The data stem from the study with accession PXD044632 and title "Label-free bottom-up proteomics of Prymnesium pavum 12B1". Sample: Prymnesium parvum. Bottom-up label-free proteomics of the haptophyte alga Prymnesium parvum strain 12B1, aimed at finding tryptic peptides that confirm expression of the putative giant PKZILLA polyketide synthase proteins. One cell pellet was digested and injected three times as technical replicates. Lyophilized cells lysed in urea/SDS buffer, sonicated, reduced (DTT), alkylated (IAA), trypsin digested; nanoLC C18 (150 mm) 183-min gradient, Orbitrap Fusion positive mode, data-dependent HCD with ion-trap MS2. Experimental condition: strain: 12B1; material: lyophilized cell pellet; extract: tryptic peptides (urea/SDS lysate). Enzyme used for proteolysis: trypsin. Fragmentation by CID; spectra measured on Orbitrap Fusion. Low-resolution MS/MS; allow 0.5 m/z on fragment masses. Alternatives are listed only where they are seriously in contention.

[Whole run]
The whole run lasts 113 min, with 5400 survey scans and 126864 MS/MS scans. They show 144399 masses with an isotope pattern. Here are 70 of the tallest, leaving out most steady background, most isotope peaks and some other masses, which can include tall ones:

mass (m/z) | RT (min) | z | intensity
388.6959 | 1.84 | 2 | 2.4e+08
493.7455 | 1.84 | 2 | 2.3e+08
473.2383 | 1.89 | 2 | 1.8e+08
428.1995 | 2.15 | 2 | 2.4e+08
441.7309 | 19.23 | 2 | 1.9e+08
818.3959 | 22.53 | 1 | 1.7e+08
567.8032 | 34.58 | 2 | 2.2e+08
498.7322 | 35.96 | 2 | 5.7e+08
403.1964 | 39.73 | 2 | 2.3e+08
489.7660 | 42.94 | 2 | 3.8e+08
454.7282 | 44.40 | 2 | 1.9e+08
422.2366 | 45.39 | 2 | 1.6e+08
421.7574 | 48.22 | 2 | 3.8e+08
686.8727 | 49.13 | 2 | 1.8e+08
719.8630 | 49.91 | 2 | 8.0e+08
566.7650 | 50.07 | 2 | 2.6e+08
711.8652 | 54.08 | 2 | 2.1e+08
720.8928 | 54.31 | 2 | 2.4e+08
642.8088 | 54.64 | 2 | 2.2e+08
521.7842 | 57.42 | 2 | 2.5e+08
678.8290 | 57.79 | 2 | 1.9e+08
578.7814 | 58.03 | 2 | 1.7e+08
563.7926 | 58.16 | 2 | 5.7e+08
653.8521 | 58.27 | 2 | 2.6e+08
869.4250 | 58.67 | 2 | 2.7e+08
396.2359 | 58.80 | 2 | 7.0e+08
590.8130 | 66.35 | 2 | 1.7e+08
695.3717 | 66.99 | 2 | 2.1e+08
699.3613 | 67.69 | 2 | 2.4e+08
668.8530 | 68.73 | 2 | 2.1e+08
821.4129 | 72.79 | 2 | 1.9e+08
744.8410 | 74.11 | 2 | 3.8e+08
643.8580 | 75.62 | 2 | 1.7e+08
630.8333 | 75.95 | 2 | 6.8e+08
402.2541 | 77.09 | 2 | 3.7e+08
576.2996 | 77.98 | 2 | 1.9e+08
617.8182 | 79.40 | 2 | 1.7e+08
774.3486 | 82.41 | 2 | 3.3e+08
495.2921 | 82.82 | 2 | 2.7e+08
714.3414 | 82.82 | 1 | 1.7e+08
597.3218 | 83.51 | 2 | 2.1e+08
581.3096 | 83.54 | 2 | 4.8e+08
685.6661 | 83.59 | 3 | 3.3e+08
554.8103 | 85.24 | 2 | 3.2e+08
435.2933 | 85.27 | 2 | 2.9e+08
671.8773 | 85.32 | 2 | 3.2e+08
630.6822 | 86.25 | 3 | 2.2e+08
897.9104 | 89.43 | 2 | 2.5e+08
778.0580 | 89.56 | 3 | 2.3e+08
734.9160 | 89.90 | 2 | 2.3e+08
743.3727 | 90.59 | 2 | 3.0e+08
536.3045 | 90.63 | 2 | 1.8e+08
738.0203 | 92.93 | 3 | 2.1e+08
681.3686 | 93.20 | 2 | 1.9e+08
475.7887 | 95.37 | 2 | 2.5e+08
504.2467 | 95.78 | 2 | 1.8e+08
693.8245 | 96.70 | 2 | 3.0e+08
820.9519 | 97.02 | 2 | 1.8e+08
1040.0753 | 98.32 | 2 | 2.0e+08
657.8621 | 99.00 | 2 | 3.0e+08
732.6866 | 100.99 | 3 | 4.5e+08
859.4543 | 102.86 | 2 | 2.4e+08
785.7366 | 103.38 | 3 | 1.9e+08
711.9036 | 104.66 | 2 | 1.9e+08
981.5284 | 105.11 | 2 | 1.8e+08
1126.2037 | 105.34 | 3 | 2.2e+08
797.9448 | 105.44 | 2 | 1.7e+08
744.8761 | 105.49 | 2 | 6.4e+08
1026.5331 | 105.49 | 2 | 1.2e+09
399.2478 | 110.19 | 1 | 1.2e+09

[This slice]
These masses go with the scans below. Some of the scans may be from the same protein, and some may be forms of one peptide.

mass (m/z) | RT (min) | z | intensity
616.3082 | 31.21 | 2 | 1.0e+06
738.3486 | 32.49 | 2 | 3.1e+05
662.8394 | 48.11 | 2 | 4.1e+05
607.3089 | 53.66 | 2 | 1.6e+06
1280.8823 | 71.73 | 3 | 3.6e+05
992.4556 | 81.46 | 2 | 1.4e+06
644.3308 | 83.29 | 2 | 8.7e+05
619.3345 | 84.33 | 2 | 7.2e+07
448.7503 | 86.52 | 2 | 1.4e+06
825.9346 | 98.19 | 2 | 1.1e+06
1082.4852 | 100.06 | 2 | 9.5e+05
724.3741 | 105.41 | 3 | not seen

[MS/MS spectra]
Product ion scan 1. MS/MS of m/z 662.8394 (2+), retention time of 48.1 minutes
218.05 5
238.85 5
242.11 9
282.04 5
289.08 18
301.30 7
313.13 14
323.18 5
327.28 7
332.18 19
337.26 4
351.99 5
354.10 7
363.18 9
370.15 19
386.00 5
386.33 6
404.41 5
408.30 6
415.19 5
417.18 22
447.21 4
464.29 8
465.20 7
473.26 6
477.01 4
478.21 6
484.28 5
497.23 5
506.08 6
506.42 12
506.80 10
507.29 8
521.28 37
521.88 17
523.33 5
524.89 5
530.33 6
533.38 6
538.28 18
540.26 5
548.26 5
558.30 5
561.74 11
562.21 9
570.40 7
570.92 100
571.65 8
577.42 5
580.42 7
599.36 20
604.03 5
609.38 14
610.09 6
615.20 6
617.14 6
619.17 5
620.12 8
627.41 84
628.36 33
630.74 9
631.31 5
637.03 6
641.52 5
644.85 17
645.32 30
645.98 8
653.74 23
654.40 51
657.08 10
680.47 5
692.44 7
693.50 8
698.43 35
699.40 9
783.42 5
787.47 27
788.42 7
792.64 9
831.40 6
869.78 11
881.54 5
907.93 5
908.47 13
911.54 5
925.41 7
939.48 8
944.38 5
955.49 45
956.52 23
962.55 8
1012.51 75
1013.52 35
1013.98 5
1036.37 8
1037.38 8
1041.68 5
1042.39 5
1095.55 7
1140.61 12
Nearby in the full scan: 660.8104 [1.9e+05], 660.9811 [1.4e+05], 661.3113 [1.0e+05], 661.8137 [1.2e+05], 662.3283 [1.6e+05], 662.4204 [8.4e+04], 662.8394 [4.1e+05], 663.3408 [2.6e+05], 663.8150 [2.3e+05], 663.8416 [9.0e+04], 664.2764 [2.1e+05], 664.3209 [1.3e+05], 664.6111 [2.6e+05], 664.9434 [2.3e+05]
Annotation:
y10++: 570.92
y5+: 627.41
y9+: 1012.51
y8+: 955.49
b6-NH3+: 521.28
y9+ M+1: 1013.52
b7+: 698.43
y5+ M+1: 628.36
y6+: 787.47
y8+ M+1: 956.52
p-H2O++: 653.74
y3+: 417.18
b4+: 370.15
y2+: 289.08
b6+: 538.28
b3+: 313.13
y5-H2O+: 609.38
b9+: 908.47
y10+: 1140.61
y9++: 506.80
b7+ M+1: 699.40
y6+ M+1: 788.42
y4+: 530.33
Assignment: ALQGPAC[+57.0215]PLQNR (confident, 99%)
From: Intraflagellar transport protein 56 (AB1Y20_019017, A0AB34JSZ3)

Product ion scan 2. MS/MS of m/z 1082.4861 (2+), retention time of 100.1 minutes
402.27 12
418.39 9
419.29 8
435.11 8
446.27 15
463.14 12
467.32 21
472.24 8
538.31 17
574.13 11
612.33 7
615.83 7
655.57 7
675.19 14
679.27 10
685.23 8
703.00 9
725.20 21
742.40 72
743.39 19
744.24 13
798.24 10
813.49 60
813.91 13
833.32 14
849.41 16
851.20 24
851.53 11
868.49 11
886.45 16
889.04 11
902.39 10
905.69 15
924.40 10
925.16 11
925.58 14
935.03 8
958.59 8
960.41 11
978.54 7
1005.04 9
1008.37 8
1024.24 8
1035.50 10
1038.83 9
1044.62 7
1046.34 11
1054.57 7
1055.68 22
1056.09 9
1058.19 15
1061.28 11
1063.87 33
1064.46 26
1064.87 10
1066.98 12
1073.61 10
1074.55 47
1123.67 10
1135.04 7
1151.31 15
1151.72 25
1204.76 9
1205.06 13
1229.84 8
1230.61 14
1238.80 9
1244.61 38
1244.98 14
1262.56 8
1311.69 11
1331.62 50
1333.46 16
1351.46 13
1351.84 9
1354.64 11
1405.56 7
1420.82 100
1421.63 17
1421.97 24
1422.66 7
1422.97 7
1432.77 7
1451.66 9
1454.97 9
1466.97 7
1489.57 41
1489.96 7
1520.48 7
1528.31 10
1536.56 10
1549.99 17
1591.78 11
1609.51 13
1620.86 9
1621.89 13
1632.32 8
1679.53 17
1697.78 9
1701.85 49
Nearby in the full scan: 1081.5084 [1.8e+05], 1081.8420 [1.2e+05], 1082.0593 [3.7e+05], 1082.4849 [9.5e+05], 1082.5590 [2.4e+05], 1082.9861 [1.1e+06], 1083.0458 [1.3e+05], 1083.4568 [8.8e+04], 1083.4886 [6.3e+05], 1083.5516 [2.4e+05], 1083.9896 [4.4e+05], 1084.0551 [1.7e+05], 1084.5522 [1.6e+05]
Annotation: no ion series assigned
Assignment: unidentified

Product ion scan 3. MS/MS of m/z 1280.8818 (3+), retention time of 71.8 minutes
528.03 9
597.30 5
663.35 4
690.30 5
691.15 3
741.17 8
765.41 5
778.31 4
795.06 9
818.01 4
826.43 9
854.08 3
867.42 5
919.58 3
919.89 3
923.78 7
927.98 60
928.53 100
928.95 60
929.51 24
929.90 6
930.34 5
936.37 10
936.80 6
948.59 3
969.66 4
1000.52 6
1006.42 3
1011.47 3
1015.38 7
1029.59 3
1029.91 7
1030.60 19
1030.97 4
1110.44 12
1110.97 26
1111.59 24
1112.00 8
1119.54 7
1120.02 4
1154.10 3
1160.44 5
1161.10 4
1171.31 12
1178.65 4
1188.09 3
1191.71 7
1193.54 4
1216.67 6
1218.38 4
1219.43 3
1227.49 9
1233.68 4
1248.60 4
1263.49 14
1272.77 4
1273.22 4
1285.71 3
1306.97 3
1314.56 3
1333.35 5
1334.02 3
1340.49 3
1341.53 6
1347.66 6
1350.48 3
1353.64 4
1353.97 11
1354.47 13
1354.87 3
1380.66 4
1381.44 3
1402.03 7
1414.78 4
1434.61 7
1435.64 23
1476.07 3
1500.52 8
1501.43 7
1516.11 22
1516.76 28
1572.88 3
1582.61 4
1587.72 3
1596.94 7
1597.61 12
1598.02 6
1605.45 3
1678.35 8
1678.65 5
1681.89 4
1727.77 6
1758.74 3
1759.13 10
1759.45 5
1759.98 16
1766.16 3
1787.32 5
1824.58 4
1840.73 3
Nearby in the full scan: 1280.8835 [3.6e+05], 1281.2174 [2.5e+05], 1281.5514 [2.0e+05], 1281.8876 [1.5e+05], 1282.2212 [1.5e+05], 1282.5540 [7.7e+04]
Annotation: no ion series assigned
Assignment: no reliable match

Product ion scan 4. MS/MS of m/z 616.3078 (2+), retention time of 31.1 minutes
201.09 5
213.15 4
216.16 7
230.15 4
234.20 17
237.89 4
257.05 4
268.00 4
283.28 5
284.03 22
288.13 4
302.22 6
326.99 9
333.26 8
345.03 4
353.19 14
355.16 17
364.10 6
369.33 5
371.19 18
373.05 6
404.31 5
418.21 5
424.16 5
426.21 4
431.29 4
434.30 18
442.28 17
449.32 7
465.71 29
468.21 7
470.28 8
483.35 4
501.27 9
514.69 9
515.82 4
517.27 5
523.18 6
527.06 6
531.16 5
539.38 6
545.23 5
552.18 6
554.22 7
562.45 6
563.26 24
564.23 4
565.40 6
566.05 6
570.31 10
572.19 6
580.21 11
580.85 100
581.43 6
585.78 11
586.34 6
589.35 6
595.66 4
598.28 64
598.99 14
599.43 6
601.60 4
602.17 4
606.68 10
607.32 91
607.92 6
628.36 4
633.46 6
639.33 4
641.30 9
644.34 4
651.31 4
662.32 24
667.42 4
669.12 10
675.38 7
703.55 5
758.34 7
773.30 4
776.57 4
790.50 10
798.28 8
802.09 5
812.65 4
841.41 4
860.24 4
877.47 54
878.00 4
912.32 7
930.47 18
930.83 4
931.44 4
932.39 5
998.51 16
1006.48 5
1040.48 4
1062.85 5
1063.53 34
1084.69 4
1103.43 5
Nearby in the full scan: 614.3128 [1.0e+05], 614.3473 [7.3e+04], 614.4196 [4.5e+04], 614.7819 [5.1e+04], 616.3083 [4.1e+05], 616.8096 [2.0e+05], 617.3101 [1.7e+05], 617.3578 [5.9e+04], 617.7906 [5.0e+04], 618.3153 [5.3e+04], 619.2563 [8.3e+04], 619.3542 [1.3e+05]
Annotation:
y11++: 580.85
p-H2O++: 607.32
y8+: 877.47
y10+: 1063.53
y5+: 563.26
y6+: 662.32
y4+: 434.30
b5+: 442.28
y2+: 234.20
b4+: 355.16
b10+: 998.51
y7+: 790.50
b6+: 570.31
a7+: 641.30
b8+: 798.28
y3+: 333.26
y2-H2O+: 216.16
b6-H2O+: 552.18
y9+: 1006.48
b5-H2O+: 424.16
y5+ M+1: 564.23
b7-H2O+: 651.31
y6-H2O+: 644.34
Assignment: APGESQVETVSK (confident, 99%)
From: Dolichol kinase (AB1Y20_018950, A0AB34JRT6)

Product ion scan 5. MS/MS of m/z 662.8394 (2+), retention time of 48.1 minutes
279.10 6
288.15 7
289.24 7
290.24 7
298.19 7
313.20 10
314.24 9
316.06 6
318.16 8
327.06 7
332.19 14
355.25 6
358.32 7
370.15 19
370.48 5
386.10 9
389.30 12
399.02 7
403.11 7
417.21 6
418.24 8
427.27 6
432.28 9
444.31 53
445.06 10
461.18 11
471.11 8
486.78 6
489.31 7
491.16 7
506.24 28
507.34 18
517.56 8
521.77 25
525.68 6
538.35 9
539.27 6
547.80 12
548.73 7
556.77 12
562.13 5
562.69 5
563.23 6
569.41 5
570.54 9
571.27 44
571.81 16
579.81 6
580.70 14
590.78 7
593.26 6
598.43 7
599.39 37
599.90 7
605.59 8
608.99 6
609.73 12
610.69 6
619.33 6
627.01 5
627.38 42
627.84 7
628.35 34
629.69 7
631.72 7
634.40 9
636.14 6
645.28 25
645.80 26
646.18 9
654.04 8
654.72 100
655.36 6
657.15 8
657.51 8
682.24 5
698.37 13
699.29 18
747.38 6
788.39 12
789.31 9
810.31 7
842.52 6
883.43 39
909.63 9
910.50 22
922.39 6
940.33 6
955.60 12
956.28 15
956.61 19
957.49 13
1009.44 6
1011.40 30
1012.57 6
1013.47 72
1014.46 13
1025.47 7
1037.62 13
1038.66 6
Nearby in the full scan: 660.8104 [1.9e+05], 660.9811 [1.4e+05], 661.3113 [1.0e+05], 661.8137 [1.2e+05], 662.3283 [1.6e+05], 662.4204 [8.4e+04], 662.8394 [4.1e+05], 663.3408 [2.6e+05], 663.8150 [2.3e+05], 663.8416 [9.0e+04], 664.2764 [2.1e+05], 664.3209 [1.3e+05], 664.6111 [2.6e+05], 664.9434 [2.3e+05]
The same precursor as scan 1 and at about the same time. Shared peaks include that scan's b4+, b6+, b7+, y2+, y3+, y5+, y8+ and y10++.
Annotation:
p-NH3++: 654.72
y10++: 571.27
y5+: 627.38
b4+: 370.15
b7+: 698.37
y8+: 955.60
b3+: 313.20
b6+: 538.35
p-H2O++: 654.04
y2+: 289.24
y3+: 417.21
Assignment: ALQGPAC[+57.0215]PLQNR (fairly confident, 90%)
From: Intraflagellar transport protein 56 (AB1Y20_019017, A0AB34JSZ3)

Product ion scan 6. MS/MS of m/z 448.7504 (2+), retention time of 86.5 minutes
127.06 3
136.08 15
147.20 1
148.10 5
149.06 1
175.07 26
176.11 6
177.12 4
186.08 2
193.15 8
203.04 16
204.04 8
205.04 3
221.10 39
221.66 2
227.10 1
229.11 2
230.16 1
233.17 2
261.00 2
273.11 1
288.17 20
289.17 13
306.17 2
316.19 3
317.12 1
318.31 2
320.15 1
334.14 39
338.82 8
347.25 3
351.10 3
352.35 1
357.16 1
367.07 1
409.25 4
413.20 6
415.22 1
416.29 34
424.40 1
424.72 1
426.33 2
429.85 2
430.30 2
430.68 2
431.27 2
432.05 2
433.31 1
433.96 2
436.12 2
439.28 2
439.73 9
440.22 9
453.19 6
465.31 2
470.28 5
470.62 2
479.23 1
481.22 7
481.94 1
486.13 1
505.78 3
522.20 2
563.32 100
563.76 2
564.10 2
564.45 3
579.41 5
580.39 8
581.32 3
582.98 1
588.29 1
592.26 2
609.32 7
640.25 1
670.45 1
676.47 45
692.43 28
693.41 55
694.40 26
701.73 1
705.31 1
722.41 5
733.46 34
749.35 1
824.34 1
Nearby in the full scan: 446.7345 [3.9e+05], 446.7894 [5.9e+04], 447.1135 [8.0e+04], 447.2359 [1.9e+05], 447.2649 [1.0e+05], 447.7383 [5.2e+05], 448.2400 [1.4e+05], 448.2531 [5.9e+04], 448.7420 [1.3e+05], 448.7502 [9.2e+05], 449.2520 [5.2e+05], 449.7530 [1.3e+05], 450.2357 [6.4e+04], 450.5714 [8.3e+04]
Annotation:
y4+: 563.32
y5+: 676.47
b3+: 334.14
b2+: 221.10
y3+: 416.29
y6+: 733.46
y1+: 175.07
y2+: 288.17
b2-H2O+: 203.04
p-H2O++: 439.73
y5++: 338.82
a2+: 193.15
b5+: 609.32
b4+: 481.22
b6+: 722.41
b3-H2O+: 316.19
a3+: 306.17
b5-NH3+: 592.26
Assignment: YGLFQLR (confident, 99%)
From: Probable acetate kinase (AB1Y20_007935, A0AB34IU47)

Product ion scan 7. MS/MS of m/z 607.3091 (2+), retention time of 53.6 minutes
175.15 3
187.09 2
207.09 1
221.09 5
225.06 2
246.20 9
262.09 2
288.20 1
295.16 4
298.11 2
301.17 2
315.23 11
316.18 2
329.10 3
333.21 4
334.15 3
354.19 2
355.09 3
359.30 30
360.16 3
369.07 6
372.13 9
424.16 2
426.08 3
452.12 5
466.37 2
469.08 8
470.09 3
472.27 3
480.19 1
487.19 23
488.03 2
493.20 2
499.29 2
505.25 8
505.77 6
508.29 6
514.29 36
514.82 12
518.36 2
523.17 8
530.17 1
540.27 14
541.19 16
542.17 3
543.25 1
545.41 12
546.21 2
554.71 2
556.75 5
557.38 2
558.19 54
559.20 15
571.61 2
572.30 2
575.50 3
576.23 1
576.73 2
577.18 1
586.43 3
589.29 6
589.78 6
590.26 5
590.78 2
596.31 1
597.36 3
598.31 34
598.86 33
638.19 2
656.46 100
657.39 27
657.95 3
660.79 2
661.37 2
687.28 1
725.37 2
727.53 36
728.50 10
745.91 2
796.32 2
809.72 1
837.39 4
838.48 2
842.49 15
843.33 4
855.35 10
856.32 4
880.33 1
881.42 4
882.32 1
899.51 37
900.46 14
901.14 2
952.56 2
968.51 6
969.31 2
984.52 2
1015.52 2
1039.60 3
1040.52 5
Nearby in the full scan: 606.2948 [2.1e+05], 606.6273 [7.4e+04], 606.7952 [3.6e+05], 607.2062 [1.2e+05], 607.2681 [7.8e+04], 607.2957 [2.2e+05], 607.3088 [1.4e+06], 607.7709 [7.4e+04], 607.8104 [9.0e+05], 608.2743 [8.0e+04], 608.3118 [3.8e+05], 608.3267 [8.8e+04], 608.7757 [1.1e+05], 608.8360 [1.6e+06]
Annotation:
y6+: 656.46
b6+: 558.19
y9+: 899.51
y10++: 514.29
y7+: 727.53
p-H2O++: 598.31
y3+: 359.30
y6+ M+1: 657.39
b5+: 487.19
b6-NH3+: 541.19
y8+: 842.49
b6+ M+1: 559.20
y9+ M+1: 900.46
b6-H2O+: 540.27
b3+: 315.23
y7+ M+1: 728.50
b9+: 855.35
b4+: 372.13
y2+: 246.20
y10-H2O++: 505.25
b10+: 968.51
y9-H2O+: 881.42
b9+ M+1: 856.32
y8+ M+1: 843.33
b9-H2O+: 837.39
y3+ M+1: 360.16
b11+: 1039.60
b6-NH3+ M+1: 542.17
b4-NH3+: 355.09
y4+: 472.27
y1+: 175.15
b4-H2O+: 354.19
b2+: 187.09
b7-NH3+: 638.19
b5+ M+1: 488.03
b9-H2O+ M+1: 838.48
y9-H2O+ M+1: 882.32
Assignment: ADQGDAPSILAR (confident, 99%)
From: Probable acetate kinase (AB1Y20_007935, A0AB34IU47)

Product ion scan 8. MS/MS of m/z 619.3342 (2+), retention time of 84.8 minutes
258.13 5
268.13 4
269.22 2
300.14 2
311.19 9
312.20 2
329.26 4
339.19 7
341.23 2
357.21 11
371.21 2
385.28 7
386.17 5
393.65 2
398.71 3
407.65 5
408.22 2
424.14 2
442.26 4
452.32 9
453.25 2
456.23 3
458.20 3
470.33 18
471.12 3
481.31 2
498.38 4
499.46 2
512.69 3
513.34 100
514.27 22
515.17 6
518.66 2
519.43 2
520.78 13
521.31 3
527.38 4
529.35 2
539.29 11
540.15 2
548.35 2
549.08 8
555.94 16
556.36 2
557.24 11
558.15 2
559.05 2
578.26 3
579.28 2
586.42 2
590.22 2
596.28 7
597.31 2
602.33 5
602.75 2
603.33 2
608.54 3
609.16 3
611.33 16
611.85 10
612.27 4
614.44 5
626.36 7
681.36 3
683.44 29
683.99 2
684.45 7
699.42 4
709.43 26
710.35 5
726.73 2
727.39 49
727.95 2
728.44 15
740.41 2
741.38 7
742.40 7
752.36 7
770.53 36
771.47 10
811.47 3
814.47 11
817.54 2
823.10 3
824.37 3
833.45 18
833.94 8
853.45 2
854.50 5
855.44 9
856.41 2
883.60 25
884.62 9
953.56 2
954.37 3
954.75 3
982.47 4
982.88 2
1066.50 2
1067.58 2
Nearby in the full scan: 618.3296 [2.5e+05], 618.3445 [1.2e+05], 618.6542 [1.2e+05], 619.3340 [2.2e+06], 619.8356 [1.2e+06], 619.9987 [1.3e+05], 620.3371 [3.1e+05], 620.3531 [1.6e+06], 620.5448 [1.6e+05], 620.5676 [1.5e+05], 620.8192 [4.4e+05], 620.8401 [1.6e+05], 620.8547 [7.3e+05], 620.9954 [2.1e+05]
Annotation: no ion series assigned
Assignment: no reliable match

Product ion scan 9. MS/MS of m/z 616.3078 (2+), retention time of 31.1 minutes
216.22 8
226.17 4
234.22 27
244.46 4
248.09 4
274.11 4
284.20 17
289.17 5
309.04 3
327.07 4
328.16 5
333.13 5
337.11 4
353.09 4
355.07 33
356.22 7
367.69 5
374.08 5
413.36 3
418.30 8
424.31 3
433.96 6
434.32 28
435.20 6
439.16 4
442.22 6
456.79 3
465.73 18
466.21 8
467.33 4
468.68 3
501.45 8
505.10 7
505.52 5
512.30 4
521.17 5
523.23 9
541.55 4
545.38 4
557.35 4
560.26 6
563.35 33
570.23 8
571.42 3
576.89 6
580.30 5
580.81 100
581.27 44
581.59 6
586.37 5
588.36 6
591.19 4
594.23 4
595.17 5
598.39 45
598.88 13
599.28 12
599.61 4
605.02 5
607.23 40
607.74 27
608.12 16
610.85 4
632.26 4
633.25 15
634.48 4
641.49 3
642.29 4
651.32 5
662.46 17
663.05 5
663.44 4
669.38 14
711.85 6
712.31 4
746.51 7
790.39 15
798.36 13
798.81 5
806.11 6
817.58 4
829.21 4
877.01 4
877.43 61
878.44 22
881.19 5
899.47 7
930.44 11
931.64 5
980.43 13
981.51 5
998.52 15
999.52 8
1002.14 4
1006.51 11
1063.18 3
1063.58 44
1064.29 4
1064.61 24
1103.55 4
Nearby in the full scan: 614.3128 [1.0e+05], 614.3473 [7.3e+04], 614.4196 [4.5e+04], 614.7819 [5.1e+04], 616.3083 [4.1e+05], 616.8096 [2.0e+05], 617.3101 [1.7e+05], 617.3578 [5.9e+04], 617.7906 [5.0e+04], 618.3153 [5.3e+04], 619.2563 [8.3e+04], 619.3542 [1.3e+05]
Same precursor as scan 4 and at about the same time. The peaks in common include that scan's y4+, y5+, y6+, y7+, y8+, y9+, y10+ and y11++.
Annotation:
y11++: 580.81
y8+: 877.43
y10+: 1063.58
p-H2O++: 607.23
y5+: 563.35
b4+: 355.07
y4+: 434.32
y2+: 234.22
y8+ M+1: 878.44
y6+: 662.46
y7+: 790.39
b10+: 998.52
b7+: 669.38
b10-H2O+: 980.43
b8+: 798.36
y9+: 1006.51
b10+ M+1: 999.52
y2-H2O+: 216.22
b6+: 570.23
b9+: 899.47
b4+ M+1: 356.22
b5+: 442.22
y4+ M+1: 435.20
b7-H2O+: 651.32
y5-H2O+: 545.38
b4-H2O+: 337.11
b3+: 226.17
b5-H2O+: 424.31
b6+ M+1: 571.42
Assignment: APGESQVETVSK (confident, 99%)
From: Dolichol kinase (AB1Y20_018950, A0AB34JRT6)

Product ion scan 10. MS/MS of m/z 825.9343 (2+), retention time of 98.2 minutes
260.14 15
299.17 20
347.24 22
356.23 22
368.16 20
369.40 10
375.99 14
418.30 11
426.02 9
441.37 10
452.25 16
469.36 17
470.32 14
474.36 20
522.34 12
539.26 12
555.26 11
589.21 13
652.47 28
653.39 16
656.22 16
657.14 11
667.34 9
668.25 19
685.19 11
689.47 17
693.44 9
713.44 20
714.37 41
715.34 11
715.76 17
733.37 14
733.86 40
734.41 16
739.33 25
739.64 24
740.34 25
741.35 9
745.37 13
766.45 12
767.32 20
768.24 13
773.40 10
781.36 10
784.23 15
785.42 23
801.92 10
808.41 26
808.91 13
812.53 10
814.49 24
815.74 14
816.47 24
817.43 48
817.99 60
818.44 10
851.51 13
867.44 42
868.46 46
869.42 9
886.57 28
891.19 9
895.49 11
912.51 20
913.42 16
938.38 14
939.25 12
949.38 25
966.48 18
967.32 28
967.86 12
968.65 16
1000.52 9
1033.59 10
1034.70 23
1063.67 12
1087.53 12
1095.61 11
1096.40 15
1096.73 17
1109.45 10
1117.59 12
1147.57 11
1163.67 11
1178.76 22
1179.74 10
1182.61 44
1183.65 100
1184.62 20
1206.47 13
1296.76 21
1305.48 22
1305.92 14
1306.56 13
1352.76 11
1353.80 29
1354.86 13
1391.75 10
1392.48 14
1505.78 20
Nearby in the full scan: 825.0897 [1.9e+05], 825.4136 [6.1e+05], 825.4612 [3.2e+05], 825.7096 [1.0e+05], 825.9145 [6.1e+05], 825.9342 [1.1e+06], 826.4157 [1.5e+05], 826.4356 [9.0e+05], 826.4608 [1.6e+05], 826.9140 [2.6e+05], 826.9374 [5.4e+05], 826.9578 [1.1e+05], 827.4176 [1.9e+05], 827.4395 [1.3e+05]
Annotation:
p-H2O++: 817.43
y11+: 1182.61
y8+: 867.44
y14++: 733.86
y6+: 652.47
y7+: 739.33
y3+: 347.24
b4+: 356.23
b3+: 299.17
b9+: 912.51
b7-NH3+: 668.25
y9+: 966.48
b5+: 469.36
b5-NH3+: 452.25
y2+: 260.14
b6-NH3+: 539.26
b8-H2O+: 766.45
y10+: 1095.61
y4+: 418.30
y13+: 1352.76
b9-NH3+: 895.49
b14+: 1391.75
a5+: 441.37
b7-H2O+: 667.34
Assignment: NALGLSEVQSSFASIK (confident, 99%)
From: Probable acetate kinase (AB1Y20_007935, A0AB34IU47)

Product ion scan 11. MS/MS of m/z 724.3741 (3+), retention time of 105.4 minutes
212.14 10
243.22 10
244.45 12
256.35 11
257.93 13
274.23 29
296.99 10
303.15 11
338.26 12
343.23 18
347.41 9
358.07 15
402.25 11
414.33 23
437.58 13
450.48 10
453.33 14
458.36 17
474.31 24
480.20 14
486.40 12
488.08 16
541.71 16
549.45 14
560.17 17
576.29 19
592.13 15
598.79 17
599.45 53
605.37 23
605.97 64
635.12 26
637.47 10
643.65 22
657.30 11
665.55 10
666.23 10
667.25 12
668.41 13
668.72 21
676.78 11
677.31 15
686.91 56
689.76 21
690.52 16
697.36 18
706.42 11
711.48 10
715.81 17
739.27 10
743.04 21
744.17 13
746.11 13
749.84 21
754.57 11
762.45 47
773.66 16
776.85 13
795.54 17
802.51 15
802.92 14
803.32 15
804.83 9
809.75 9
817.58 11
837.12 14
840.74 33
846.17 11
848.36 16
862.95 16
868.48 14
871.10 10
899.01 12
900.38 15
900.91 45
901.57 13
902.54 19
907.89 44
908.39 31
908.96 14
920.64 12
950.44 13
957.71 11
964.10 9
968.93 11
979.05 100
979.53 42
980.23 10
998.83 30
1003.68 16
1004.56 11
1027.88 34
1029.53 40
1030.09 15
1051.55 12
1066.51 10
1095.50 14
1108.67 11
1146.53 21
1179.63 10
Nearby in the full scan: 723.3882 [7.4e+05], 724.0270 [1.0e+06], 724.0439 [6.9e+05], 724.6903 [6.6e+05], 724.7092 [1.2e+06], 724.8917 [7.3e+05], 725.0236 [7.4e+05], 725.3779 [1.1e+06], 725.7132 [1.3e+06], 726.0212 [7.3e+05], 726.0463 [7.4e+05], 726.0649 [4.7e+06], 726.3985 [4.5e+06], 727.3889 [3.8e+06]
Annotation: no ion series assigned
Assignment: no confident match

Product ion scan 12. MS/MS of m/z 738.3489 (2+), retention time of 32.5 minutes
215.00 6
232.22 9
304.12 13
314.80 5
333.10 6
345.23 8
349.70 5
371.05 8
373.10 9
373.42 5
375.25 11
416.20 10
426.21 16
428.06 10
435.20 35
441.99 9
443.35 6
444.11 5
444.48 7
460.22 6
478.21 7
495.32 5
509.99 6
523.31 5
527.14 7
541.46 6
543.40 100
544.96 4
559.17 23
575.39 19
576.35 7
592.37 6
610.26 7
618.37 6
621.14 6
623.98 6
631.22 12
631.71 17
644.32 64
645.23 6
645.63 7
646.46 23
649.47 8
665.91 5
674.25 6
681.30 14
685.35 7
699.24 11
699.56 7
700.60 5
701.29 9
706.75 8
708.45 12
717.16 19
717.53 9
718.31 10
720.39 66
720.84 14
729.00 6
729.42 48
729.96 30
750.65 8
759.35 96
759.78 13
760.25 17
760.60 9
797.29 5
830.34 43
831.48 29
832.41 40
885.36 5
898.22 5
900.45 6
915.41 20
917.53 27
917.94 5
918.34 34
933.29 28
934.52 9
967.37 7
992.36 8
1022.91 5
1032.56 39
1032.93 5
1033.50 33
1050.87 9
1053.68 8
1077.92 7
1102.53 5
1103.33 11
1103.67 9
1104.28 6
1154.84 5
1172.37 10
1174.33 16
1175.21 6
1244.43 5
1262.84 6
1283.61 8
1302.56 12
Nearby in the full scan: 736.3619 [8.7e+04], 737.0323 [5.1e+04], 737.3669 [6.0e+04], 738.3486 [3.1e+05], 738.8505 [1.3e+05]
Annotation:
y5+: 543.40
y7+: 759.35
y6+: 644.32
p-H2O++: 729.42
y8+: 830.34
b9+: 832.41
y10+: 1032.56
y8+ M+1: 831.48
b10+: 933.29
y9+: 917.53
b6+: 559.17
b7+: 646.46
b10-H2O+: 915.41
b8+: 717.16
b5-H2O+: 426.21
y12+: 1174.33
y2+: 304.12
y13++: 631.22
b8-H2O+: 699.24
y3+: 375.25
y11+: 1103.33
b13+: 1172.37
a5+: 416.20
b4+: 373.10
a4+: 345.23
b14-H2O+: 1283.61
y9-NH3+: 900.45
b2+: 215.00
y6+ M+1: 645.23
y12+ M+1: 1175.21
y13-NH3+: 1244.43
Assignment: LTSAADSADTPAAER (confident, 99%)
From: SAP domain-containing protein (AB1Y20_000751, A0AB34K7J8)

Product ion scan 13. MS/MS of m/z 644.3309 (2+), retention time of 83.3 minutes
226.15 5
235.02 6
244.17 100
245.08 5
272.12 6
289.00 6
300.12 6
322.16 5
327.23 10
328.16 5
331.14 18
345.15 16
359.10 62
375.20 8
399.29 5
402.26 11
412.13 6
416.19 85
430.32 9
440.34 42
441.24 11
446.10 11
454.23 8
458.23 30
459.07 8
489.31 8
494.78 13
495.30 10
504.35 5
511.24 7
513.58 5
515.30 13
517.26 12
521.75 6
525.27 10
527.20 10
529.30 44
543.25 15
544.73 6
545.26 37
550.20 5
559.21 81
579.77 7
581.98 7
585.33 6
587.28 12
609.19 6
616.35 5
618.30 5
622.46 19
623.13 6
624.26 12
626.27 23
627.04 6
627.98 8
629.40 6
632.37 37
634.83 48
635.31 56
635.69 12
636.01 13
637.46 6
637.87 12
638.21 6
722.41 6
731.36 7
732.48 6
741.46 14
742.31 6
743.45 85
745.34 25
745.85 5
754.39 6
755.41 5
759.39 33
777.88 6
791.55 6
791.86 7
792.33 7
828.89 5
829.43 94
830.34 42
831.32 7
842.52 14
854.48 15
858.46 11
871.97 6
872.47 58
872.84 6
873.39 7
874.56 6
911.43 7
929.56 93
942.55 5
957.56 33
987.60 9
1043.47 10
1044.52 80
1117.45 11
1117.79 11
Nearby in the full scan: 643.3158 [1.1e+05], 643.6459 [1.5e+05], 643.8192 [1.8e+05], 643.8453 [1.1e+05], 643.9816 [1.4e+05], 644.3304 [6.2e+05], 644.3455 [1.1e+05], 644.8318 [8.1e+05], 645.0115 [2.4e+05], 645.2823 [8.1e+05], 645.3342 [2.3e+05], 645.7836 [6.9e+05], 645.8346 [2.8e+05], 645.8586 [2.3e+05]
Annotation:
y2+: 244.17
b9+: 929.56
y4+: 416.19
y7+: 743.45
y10++: 559.21
b10+: 1044.52
y3+: 359.10
b8+: 872.47
p-H2O++: 635.31
y5+: 529.30
b5+: 545.26
y9+: 957.56
b7+: 759.39
b3+: 331.14
b8-H2O+: 854.48
b7-H2O+: 741.46
y8+: 842.52
a5+: 517.26
y10+: 1117.45
b4+: 446.10
b5-H2O+: 527.20
b9-H2O+: 911.43
a7+: 731.36
y5-H2O+: 511.24
b7-H2O+ M+1: 742.31
y2-H2O+: 226.15
a6+: 618.30
y4-NH3+: 399.29
Assignment: GLC[+57.0215]DVTLLGDPK (confident, 99%)
From: Probable acetate kinase (AB1Y20_007935, A0AB34IU47)

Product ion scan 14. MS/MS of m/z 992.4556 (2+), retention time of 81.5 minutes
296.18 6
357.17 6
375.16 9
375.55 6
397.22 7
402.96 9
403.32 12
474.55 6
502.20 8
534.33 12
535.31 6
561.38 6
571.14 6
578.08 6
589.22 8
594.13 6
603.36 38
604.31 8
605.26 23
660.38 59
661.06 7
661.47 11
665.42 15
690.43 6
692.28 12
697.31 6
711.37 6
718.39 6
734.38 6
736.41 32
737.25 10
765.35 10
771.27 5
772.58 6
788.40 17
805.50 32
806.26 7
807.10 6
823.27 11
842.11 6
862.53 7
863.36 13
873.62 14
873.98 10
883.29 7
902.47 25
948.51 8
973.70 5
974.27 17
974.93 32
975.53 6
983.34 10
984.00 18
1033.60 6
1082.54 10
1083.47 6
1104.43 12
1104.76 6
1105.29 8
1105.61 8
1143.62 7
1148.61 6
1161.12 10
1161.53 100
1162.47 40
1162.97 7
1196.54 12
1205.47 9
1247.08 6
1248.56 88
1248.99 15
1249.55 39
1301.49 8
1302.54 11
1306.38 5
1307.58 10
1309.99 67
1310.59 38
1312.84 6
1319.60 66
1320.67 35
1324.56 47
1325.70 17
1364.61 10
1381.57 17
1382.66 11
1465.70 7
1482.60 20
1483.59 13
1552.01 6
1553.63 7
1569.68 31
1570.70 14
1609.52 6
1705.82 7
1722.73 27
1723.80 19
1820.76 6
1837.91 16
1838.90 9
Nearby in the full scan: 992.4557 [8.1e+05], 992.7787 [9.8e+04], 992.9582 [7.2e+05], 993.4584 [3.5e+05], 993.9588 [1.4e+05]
Annotation:
y11+: 1161.53
y12+: 1248.56
y13+: 1319.60
y6+: 660.38
b13+: 1324.56
y11+ M+1: 1162.47
y5+: 603.36
y13+ M+1: 1320.67
b7+: 736.41
y15+: 1569.68
b17+: 1722.73
y8+: 902.47
y14+: 1482.60
b17+ M+1: 1723.80
y7+: 788.40
b13+ M+1: 1325.70
b14+: 1381.57
b18+: 1837.91
b6+: 665.42
y15+ M+1: 1570.70
y14+ M+1: 1483.59
y10+: 1104.43
b12+: 1196.54
b14+ M+1: 1382.66
b8+: 823.27
y13-NH3+: 1302.54
b7+ M+1: 737.25
p-H2O++: 983.34
b14-NH3+: 1364.61
b13-NH3+: 1307.58
b11+: 1082.54
b18+ M+1: 1838.90
y3+: 375.16
b5+: 502.20
y13-H2O+: 1301.49
y5+ M+1: 604.31
b17-NH3+: 1705.82
y11-H2O+: 1143.62
b4-H2O+: 397.22
y14-NH3+: 1465.70
b9-H2O+: 862.53
y3-H2O+: 357.17
y16++: 842.11
b11+ M+1: 1083.47
b7-H2O+: 718.39
b18-NH3+: 1820.76
Assignment: VAMLSYASGDSNQGPMIDK (confident, 99%)
From: Probable acetate kinase (AB1Y20_007935, A0AB34IU47)

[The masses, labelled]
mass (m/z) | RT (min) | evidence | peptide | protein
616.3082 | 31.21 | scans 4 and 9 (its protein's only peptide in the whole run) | APGESQVETVSK | Dolichol kinase (A0AB34JRT6) (rests on one peptide)
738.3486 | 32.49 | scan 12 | LTSAADSADTPAAER | SAP domain-containing protein (A0AB34K7J8)
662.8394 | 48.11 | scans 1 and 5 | ALQGPAC[+57.0215]PLQNR | Intraflagellar transport protein 56 (A0AB34JSZ3)
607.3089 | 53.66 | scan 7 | ADQGDAPSILAR | Probable acetate kinase (A0AB34IU47)
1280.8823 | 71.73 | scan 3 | unknown | -
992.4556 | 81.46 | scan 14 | VAMLSYASGDSNQGPMIDK | Probable acetate kinase (A0AB34IU47)
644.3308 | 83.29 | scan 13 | GLC[+57.0215]DVTLLGDPK | Probable acetate kinase (A0AB34IU47)
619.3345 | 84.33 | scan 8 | unknown | -
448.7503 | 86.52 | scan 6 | YGLFQLR | Probable acetate kinase (A0AB34IU47)
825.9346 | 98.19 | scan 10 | NALGLSEVQSSFASIK | Probable acetate kinase (A0AB34IU47)
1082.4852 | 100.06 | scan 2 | unknown | -
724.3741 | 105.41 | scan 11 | unknown | -

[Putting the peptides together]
- Scans 6, 7, 10, 13 and 14: 5 peptides of Probable acetate kinase (AB1Y20_007935, A0AB34IU47). These scans cover residues 61-67, 336-347, 405-420, 894-905 and 1060-1078 of its 1197 residues.